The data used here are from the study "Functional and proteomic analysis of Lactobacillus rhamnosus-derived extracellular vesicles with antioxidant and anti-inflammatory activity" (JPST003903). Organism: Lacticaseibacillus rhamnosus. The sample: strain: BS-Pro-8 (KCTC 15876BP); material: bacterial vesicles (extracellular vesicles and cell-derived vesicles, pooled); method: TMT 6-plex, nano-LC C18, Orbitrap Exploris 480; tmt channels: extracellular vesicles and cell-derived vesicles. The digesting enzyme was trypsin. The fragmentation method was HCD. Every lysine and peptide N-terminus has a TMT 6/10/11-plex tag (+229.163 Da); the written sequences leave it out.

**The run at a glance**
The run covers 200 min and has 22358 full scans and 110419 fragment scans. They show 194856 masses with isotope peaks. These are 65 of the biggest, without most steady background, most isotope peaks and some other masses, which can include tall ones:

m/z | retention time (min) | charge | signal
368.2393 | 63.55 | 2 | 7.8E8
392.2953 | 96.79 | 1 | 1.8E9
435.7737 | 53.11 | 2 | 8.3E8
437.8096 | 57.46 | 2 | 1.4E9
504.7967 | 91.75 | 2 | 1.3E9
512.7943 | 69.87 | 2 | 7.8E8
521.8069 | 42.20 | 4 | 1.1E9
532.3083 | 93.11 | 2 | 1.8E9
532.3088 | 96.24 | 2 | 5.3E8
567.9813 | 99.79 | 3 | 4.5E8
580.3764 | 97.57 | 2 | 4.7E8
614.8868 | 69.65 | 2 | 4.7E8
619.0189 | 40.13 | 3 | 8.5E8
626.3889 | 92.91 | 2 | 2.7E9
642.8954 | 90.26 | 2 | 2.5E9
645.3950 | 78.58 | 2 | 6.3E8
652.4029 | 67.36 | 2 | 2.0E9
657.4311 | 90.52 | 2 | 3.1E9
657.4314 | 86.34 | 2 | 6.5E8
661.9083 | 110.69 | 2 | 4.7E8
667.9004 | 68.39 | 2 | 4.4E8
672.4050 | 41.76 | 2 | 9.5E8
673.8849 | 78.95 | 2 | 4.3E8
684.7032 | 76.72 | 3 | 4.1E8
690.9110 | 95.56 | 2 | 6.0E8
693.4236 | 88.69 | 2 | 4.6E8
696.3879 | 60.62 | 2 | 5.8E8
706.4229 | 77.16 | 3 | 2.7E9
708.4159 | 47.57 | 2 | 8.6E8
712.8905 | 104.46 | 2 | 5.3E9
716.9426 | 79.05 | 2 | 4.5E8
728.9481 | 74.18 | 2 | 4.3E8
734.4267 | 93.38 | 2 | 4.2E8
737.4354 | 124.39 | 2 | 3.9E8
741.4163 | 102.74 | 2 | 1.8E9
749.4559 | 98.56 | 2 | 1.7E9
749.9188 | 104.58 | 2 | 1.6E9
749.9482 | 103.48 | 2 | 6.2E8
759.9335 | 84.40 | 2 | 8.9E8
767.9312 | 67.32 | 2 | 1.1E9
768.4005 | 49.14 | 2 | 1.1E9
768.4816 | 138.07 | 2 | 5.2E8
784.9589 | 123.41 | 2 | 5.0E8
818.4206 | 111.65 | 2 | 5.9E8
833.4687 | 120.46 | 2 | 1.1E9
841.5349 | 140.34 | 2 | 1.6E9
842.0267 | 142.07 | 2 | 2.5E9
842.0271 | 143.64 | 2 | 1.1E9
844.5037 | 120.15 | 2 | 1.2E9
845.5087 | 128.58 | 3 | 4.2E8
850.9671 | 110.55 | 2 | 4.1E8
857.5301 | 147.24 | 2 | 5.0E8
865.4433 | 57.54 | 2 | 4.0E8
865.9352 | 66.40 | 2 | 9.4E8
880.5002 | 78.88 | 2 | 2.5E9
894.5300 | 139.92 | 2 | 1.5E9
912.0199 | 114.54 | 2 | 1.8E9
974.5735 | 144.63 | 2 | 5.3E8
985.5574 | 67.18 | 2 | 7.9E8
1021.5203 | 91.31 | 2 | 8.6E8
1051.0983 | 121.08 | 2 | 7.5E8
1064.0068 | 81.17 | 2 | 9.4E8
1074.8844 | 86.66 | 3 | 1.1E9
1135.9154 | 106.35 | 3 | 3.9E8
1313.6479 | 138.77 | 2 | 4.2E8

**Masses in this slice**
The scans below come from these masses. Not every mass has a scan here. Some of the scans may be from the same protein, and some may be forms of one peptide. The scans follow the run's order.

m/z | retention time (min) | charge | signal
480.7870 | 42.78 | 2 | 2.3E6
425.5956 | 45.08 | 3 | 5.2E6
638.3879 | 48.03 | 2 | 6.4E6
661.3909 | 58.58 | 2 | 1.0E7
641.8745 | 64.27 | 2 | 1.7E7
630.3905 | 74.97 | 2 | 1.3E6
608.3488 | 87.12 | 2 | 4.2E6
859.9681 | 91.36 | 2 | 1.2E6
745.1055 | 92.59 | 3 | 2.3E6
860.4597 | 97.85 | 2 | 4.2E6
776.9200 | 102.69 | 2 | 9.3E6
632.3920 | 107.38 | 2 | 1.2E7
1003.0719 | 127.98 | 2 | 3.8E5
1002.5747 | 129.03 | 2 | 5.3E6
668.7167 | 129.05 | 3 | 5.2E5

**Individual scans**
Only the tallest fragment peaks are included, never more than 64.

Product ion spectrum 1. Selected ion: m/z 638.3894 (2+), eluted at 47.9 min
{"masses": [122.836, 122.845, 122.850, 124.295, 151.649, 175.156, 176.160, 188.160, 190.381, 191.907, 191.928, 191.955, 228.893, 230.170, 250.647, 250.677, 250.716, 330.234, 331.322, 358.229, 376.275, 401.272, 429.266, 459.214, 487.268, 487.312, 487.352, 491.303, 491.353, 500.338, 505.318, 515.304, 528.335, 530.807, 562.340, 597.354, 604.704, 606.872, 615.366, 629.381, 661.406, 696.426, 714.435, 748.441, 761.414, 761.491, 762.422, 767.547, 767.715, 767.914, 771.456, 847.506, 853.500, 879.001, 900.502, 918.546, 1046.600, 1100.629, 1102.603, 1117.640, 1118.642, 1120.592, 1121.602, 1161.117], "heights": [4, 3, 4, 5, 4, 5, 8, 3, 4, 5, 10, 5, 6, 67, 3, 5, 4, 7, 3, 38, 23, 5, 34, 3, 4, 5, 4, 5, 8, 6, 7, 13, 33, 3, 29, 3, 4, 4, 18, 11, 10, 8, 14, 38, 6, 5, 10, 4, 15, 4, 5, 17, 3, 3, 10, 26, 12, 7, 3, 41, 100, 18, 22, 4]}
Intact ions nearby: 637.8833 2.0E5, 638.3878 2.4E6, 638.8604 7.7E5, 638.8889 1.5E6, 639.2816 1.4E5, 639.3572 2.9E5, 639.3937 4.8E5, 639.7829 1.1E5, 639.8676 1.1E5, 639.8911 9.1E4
Candidates:
#1 QAVSVGEK, probability 99%
Source protein: Lipoprotein (BWR10_11650, A0A2A5L443)
Interpreted peaks: 376.275 [y1], 505.318 [y2], 562.340 [y3], 661.406 [y4], 748.441 [y5], 847.506 [y6], 918.546 [y7], 358.229 [b1], 429.266 [b2], 528.335 [b3], 615.366 [b4], 714.435 [b5], 771.456 [b6], 900.502 [b7], 487.312 [y2-H2O], 597.354 [b4-H2O], 696.426 [b5-H2O], 330.234 [a1], 401.272 [a2], 500.338 [a3], 629.381 [parent-H2O++], 230.170 [tag ion]

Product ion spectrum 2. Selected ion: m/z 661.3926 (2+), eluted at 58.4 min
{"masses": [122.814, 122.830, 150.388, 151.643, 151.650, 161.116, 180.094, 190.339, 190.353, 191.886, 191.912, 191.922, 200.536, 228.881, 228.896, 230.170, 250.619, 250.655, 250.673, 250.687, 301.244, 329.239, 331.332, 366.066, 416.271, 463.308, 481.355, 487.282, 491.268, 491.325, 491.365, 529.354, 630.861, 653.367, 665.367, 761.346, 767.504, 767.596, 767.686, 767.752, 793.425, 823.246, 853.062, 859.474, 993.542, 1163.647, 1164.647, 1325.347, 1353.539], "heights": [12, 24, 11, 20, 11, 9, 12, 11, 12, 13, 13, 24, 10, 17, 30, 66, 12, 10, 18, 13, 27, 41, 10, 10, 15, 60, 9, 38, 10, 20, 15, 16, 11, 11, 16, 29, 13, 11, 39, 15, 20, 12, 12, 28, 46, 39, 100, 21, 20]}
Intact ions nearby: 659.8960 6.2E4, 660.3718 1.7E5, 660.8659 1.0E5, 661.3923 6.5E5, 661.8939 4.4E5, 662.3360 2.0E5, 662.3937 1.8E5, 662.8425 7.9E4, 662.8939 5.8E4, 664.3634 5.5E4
Candidates:
#1 VSLQSDSK, probability 99%
Source protein: Lipoprotein (BWR10_11650, A0A2A5L443)
Interpreted peaks: 463.308 [y2], 665.367 [y4], 793.425 [y5], 993.542 [y7], 329.239 [b1], 416.271 [b2], 529.354 [b3], 859.474 [b6], 301.244 [a1], 230.170 [tag ion]

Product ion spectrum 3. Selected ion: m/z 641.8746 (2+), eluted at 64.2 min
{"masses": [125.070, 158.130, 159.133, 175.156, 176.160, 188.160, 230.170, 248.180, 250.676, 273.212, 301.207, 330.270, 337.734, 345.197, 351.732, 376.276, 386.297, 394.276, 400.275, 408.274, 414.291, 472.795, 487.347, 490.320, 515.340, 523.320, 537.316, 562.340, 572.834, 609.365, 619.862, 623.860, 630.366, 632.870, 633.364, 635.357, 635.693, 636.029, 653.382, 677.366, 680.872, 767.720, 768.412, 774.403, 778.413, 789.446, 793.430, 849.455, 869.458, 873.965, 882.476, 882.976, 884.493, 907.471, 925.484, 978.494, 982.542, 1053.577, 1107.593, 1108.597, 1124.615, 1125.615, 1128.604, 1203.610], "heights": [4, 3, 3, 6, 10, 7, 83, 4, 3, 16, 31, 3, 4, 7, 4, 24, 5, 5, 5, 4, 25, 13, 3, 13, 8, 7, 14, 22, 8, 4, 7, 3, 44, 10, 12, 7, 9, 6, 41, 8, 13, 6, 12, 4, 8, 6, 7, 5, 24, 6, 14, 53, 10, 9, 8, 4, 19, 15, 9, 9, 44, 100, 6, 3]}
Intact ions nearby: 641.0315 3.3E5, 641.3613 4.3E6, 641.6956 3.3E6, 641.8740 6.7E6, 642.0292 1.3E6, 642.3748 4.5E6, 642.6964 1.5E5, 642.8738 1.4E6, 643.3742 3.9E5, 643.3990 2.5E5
Candidates:
#1 ALTDYNK, probability 99%
Source protein: Lipoprotein (BWR10_11650, A0A2A5L443)
Interpreted peaks: 376.276 [y1], 490.320 [y2], 653.382 [y3], 768.412 [y4], 869.458 [y5], 982.542 [y6], 301.207 [b1], 414.291 [b2], 515.340 [b3], 630.366 [b4], 793.430 [b5], 907.471 [b6], 273.212 [a1], 386.297 [a2], 487.347 [a3], 632.870 [parent-H2O++], 633.364 [parent-NH3++], 230.170 [tag ion]
Apparently also in the isolation window: DKIEEATDGEK, 3+, precursor 641.37. Ions: 562.340 [y3], 677.366 [y4], 778.413 [y5], 849.455 [y6], 978.494 [y7]

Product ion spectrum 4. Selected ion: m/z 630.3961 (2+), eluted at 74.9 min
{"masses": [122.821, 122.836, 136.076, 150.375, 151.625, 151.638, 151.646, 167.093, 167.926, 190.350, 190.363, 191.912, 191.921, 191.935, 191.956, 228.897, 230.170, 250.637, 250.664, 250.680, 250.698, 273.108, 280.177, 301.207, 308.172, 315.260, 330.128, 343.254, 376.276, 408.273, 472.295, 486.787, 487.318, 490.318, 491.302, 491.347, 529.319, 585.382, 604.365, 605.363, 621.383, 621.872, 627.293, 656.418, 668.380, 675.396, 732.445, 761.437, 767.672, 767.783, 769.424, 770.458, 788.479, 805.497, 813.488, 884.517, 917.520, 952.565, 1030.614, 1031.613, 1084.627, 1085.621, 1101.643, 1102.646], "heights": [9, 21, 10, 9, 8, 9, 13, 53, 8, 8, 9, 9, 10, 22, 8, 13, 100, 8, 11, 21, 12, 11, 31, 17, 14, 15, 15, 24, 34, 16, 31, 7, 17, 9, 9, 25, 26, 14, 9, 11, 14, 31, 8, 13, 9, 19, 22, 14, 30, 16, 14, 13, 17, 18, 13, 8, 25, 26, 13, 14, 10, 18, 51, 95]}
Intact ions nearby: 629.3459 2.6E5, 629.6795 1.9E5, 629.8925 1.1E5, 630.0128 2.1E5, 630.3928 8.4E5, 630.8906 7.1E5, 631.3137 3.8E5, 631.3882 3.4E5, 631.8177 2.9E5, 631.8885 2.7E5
Candidates:
#1 LELANNK, probability 90%
Source protein: Lipoprotein (BWR10_11650, A0A2A5L443)
Interpreted peaks: 376.276 [y1], 490.318 [y2], 604.365 [y3], 675.396 [y4], 788.479 [y5], 917.520 [y6], 343.254 [b1], 472.295 [b2], 585.382 [b3], 656.418 [b4], 770.458 [b5], 884.517 [b6], 315.260 [a1], 621.383 [parent-H2O++], 621.872 [parent-NH3++], 230.170 [tag ion]

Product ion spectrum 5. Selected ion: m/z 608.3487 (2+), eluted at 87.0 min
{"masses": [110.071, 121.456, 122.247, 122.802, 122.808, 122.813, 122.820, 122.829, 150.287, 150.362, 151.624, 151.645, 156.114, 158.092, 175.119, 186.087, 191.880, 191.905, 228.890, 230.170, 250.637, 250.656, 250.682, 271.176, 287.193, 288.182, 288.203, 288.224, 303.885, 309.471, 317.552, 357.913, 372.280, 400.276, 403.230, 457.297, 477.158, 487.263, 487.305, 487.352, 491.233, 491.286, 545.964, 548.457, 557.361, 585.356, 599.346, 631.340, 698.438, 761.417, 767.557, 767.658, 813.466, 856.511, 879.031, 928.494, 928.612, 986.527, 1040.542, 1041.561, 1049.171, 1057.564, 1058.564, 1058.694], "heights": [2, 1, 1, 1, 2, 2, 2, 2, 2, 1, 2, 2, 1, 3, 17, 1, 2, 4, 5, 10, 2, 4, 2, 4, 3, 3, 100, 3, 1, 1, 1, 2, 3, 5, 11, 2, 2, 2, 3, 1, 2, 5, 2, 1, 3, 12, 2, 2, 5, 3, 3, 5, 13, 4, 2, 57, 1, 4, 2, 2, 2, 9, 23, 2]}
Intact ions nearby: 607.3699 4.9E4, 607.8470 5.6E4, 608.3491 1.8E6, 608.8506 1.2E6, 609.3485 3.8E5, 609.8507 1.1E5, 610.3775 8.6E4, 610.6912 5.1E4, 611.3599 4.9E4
Candidates:
#1 GLGQLDDIR, probability 99%
Source protein: Lipoprotein (BWR10_11650, A0A2A5L443)
Interpreted peaks: 175.119 [y1], 288.203 [y2], 403.230 [y3], 631.340 [y5], 287.193 [b1], 400.276 [b2], 457.297 [b3], 585.356 [b4], 698.438 [b5], 813.466 [b6], 928.494 [b7], 158.092 [y1-NH3], 271.176 [y2-NH3], 372.280 [a2], 557.361 [a4], 599.346 [parent-H2O++], 186.087 [internal GQ], 230.170 [tag ion]

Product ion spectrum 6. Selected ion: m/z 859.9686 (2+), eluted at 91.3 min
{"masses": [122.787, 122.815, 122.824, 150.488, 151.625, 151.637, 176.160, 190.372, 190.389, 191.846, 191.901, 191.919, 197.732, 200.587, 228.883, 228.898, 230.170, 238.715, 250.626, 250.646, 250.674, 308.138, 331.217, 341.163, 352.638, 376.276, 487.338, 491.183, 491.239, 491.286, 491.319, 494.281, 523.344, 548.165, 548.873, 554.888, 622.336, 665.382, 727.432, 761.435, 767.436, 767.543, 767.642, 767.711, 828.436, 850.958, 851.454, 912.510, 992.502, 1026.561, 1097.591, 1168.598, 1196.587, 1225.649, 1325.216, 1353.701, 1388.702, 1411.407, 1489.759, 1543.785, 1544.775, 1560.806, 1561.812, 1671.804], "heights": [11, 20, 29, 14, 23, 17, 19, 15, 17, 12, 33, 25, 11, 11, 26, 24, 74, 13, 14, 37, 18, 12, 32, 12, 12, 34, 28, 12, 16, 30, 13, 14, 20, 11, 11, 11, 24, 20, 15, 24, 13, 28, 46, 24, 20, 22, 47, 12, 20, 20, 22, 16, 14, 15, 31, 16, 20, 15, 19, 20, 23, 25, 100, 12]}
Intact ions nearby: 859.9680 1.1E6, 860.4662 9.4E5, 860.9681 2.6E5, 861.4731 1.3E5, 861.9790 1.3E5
Candidates:
#1 TYQANGQGFFK, probability 99%
Source protein: Lipoprotein (BWR10_11650, A0A2A5L443)
Interpreted peaks: 376.276 [y1], 523.344 [y2], 727.432 [y4], 912.510 [y6], 1026.561 [y7], 1097.591 [y8], 1225.649 [y9], 1388.702 [y10], 331.217 [b1], 494.281 [b2], 622.336 [b3], 992.502 [b7], 1196.587 [b9], 1168.598 [a9], 850.958 [parent-H2O++], 851.454 [parent-NH3++], 230.170 [tag ion]

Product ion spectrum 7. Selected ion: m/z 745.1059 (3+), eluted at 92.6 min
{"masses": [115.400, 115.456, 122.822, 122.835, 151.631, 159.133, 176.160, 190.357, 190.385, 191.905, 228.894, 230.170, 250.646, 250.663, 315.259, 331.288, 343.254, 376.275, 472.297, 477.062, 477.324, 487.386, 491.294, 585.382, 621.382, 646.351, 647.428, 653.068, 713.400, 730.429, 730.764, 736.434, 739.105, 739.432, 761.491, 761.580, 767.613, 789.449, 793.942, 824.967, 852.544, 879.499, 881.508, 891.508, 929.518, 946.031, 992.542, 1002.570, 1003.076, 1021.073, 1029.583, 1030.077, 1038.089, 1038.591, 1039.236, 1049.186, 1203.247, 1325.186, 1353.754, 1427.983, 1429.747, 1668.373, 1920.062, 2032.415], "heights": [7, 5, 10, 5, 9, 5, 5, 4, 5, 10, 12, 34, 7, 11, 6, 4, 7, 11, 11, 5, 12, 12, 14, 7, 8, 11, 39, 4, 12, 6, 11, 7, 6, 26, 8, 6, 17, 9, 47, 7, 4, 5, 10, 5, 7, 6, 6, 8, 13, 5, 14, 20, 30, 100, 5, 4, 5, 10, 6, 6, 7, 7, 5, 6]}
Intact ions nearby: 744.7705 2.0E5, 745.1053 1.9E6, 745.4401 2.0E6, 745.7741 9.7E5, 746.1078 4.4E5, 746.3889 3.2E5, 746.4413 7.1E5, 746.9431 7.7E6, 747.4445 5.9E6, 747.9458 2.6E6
Relative to scan 4, this peptide measures about 973.52 Da heavier. Recurring here: that scan's b1, b2, b3 and y1.
Candidates:
#1 LELANNKTEDGLTK, probability 99%
Source protein: Lipoprotein (BWR10_11650, A0A2A5L443)
Interpreted peaks: 376.275 [y1], 477.324 [y2], 647.428 [y4], 992.542 [y7], 789.449 [y10++], 824.967 [y11++], 881.508 [y12++], 946.031 [y13++], 343.254 [b1], 472.297 [b2], 585.382 [b3], 621.382 [b7++], 736.434 [b9++], 793.942 [b10++], 929.518 [b13++], 315.259 [a1], 739.105 [parent-H2O+++], 739.432 [parent-NH3+++], 230.170 [tag ion]

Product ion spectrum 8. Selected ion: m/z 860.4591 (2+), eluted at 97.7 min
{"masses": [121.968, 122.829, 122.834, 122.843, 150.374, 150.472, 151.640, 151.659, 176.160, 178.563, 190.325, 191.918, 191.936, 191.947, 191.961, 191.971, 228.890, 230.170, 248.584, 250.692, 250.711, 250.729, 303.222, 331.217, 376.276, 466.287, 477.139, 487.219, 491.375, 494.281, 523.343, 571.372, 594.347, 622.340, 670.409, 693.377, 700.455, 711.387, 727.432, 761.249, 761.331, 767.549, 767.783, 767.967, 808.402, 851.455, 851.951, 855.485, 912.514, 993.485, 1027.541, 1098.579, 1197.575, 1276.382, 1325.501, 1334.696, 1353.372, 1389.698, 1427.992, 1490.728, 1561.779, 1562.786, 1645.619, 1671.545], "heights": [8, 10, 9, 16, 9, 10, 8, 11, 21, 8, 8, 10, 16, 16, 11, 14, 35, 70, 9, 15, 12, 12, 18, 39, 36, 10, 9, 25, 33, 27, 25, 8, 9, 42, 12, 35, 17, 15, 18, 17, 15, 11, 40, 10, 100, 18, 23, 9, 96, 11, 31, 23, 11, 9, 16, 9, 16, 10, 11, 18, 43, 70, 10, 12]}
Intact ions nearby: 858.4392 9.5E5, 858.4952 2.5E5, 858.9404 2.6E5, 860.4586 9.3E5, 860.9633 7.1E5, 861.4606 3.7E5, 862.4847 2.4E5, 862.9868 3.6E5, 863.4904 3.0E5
Against scan 6, the neutral mass is about 0.98 Da heavier. The peaks in common include that scan's b1, b2, b3, y1, y2, y4 and y6. Moved by the same mass: scan 6's b7 to 993.485, b9 to 1197.575, y7 to 1027.541, y8 to 1098.579, y10 to 1389.698.
Candidates:
#1 TYQAN(deam)GQGFFK, probability 99%
Source protein: Lipoprotein (BWR10_11650, A0A2A5L443)
Interpreted peaks: 376.276 [y1], 523.343 [y2], 670.409 [y3], 727.432 [y4], 855.485 [y5], 912.514 [y6], 1027.541 [y7], 1098.579 [y8], 1389.698 [y10], 331.217 [b1], 494.281 [b2], 622.340 [b3], 693.377 [b4], 808.402 [b5], 993.485 [b7], 1197.575 [b9], 303.222 [a1], 466.287 [a2], 594.347 [a3], 851.455 [parent-H2O++], 851.951 [parent-NH3++], 230.170 [tag ion]

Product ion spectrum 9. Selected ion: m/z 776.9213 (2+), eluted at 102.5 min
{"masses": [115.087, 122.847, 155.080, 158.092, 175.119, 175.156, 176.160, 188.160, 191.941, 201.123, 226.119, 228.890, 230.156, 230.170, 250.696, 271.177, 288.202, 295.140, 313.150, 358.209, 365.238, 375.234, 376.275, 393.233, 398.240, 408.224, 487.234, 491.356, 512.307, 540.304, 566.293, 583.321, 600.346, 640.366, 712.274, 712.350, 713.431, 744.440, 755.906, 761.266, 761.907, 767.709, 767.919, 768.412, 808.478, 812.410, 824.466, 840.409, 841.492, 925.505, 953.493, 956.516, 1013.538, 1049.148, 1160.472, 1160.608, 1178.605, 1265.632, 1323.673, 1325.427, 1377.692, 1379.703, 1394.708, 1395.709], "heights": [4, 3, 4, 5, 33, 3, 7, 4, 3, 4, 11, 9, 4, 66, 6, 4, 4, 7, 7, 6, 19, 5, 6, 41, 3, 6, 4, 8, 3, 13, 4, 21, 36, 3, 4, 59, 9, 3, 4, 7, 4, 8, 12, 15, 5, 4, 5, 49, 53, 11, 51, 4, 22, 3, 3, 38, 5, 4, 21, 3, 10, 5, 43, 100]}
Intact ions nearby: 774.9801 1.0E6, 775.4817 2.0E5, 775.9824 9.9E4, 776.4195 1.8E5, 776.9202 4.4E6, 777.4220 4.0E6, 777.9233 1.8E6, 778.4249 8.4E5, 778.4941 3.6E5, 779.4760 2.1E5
Candidates:
#1 YFGDQIPQSIR, probability 99%
Source protein: Lipoprotein (BWR10_11650, A0A2A5L443)
Interpreted peaks: 175.119 [y1], 288.202 [y2], 375.234 [y3], 600.346 [y5], 713.431 [y6], 841.492 [y7], 956.516 [y8], 1013.538 [y9], 1160.608 [y10], 393.233 [b1], 540.304 [b2], 712.350 [b4], 840.409 [b5], 953.493 [b6], 1178.605 [b8], 1265.632 [b9], 158.092 [y1-NH3], 271.177 [y2-NH3], 358.209 [y3-NH3], 583.321 [y5-NH3], 824.466 [y7-NH3], 365.238 [a1], 512.307 [a2], 812.410 [a5], 925.505 [a6], 767.919 [parent-H2O++], 768.412 [parent-NH3++], 201.123 [internal SI], 226.119 [internal PQ], 295.140 [internal PQS-H2O], 313.150 [internal PQS], 230.170 [tag ion]

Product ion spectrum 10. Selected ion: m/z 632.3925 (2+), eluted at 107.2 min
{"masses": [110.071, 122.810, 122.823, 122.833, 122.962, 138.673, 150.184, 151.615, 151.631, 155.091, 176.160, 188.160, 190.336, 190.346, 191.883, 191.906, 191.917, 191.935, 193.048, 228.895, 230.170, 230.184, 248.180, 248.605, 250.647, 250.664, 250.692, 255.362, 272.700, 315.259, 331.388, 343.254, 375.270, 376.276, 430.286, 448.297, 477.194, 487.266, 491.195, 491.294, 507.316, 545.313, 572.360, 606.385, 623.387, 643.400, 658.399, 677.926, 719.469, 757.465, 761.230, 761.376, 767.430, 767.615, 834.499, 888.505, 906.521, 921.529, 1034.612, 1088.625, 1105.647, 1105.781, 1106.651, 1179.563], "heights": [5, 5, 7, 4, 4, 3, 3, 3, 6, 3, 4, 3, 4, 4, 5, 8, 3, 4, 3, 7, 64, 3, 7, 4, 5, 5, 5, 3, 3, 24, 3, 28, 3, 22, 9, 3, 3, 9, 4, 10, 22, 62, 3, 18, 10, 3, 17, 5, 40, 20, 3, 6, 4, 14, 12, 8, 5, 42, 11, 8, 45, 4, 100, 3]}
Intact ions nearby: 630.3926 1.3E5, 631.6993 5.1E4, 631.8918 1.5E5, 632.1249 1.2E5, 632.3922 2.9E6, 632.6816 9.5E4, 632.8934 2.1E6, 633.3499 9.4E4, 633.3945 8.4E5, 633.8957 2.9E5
Candidates:
#1 ISDIVMK, probability 99%
Source protein: Lipoprotein (BWR10_11650, A0A2A5L443)
Interpreted peaks: 376.276 [y1], 507.316 [y2], 606.385 [y3], 719.469 [y4], 834.499 [y5], 921.529 [y6], 343.254 [b1], 430.286 [b2], 545.313 [b3], 658.399 [b4], 757.465 [b5], 888.505 [b6], 315.259 [a1], 623.387 [parent-H2O++], 230.170 [tag ion]

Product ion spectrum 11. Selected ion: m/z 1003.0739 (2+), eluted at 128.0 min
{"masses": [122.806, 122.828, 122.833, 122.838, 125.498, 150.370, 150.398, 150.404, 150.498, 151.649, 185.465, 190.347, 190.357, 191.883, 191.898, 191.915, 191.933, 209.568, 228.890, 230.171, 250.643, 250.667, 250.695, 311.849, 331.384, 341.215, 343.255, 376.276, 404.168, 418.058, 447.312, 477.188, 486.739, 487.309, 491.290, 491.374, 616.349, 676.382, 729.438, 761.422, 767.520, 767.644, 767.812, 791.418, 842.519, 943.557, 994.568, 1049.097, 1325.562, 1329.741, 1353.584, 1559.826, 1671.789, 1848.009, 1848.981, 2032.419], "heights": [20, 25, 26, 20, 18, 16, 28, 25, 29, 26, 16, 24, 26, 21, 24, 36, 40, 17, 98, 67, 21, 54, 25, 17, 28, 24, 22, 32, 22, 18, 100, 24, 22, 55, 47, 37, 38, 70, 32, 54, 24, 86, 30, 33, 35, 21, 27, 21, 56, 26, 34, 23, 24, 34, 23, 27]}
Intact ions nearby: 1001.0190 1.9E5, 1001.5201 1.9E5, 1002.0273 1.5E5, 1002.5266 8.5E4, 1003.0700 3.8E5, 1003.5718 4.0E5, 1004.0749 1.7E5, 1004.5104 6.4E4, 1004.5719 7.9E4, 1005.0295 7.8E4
Candidates:
#1 LGSELLTSAIN(deam)NDAK, probability 85%
#2 LGSELLTSAINNDAK as its M+1 isotope, probability 5%
Either deamidation, or the instrument picked a heavier isotope.
Source protein: Lipoprotein (BWR10_11650, A0A2A5L443)
Interpreted peaks for the first candidate: 376.276 [y1], 447.312 [y2], 676.382 [y4], 791.418 [y5], 343.255 [b1], 487.309 [b3], 616.349 [b4], 729.438 [b5], 842.519 [b6], 943.557 [b7], 1329.741 [b11], 230.171 [tag ion]

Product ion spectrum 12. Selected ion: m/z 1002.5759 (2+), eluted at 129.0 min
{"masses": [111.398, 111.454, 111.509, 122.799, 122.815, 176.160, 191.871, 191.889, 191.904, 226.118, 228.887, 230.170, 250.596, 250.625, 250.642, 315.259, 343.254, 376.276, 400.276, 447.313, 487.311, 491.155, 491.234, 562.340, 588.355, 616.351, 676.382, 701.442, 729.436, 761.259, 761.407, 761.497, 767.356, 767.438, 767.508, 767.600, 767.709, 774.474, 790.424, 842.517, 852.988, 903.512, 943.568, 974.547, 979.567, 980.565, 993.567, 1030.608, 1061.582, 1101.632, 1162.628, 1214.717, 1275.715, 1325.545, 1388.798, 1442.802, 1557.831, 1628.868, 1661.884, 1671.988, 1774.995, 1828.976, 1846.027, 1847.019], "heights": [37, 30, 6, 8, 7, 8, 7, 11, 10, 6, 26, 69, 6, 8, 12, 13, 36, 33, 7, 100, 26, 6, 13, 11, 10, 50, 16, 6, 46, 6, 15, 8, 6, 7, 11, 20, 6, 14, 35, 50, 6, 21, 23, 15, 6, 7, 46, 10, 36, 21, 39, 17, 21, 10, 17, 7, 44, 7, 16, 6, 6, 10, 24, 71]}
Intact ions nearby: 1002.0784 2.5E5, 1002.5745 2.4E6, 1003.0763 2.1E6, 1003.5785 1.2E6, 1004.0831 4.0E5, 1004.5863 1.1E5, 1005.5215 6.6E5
Relative to scan 11, this peptide measures about 1.00 Da lighter. Shared peaks include that scan's b3, b4, b5, b6, b7, y1, y2 and y4. Shifted by that mass: scan 11's y5 to 790.424.
Candidates:
#1 LGSELLTSAINNDAK, probability 99%
Source protein: Lipoprotein (BWR10_11650, A0A2A5L443)
Interpreted peaks: 376.276 [y1], 447.313 [y2], 562.340 [y3], 676.382 [y4], 790.424 [y5], 903.512 [y6], 974.547 [y7], 1061.582 [y8], 1162.628 [y9], 1275.715 [y10], 1388.798 [y11], 1661.884 [y14], 343.254 [b1], 400.276 [b2], 487.311 [b3], 616.351 [b4], 729.436 [b5], 842.517 [b6], 943.568 [b7], 1030.608 [b8], 1101.632 [b9], 1214.717 [b10], 1442.802 [b12], 1557.831 [b13], 1628.868 [b14], 315.259 [a1], 588.355 [a4], 701.442 [a5], 993.567 [parent-H2O++], 230.170 [tag ion]

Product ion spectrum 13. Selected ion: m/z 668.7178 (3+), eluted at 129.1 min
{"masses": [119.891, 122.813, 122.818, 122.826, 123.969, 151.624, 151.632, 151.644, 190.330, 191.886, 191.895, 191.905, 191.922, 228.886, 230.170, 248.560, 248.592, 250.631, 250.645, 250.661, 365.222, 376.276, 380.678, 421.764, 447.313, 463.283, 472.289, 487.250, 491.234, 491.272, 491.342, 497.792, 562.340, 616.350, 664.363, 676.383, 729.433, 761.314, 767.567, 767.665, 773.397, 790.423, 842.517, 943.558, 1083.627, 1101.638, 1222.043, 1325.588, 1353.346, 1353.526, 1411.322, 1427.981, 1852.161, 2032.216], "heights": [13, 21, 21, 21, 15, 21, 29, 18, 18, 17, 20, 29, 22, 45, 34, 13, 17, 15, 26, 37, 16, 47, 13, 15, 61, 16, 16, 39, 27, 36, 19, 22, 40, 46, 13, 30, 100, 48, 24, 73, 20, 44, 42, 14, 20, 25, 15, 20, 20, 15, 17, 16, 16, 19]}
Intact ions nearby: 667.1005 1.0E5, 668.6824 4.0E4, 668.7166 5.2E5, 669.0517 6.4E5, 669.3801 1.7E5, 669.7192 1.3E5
Same neutral mass as scan 12, in a different charge state and at about the same time. Recurring here: that scan's b6, b7, b9, y1, y2, y3, y4 and y5.
Candidates:
#1 LGSELLTSAINNDAK, probability 99%
Source protein: Lipoprotein (BWR10_11650, A0A2A5L443)
Interpreted peaks: 376.276 [y1], 447.313 [y2], 562.340 [y3], 676.383 [y4], 790.423 [y5], 616.350 [b4], 729.433 [b5], 842.517 [b6], 943.558 [b7], 1101.638 [b9], 773.397 [y5-NH3], 1083.627 [b9-H2O], 230.170 [tag ion]

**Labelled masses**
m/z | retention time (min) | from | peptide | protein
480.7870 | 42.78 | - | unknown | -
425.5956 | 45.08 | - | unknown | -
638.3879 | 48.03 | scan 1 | QAVSVGEK | Lipoprotein (A0A2A5L443)
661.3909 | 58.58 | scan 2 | VSLQSDSK | Lipoprotein (A0A2A5L443)
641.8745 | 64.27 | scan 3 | ALTDYNK | Lipoprotein (A0A2A5L443)
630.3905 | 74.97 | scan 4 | LELANNK | Lipoprotein (A0A2A5L443)
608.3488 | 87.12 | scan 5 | GLGQLDDIR | Lipoprotein (A0A2A5L443)
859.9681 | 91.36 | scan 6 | TYQANGQGFFK | Lipoprotein (A0A2A5L443)
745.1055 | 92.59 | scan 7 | LELANNKTEDGLTK | Lipoprotein (A0A2A5L443)
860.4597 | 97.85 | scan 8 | TYQAN(deam)GQGFFK | Lipoprotein (A0A2A5L443)
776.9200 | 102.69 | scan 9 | YFGDQIPQSIR | Lipoprotein (A0A2A5L443)
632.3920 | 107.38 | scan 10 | ISDIVMK | Lipoprotein (A0A2A5L443)
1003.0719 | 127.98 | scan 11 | LGSELLTSAIN(deam)NDAK | Lipoprotein (A0A2A5L443)
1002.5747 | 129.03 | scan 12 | LGSELLTSAINNDAK | Lipoprotein (A0A2A5L443)
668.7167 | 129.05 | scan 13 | LGSELLTSAINNDAK | Lipoprotein (A0A2A5L443)

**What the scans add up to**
- Scans 1, 2, 3, 4, 5, 6, 7, 8, 9, 10, 11, 12 and 13: 10 peptides of Lipoprotein (BWR10_11650, A0A2A5L443). These scans cover residues 53-59, 64-71 and 80-154 of its 169 residues.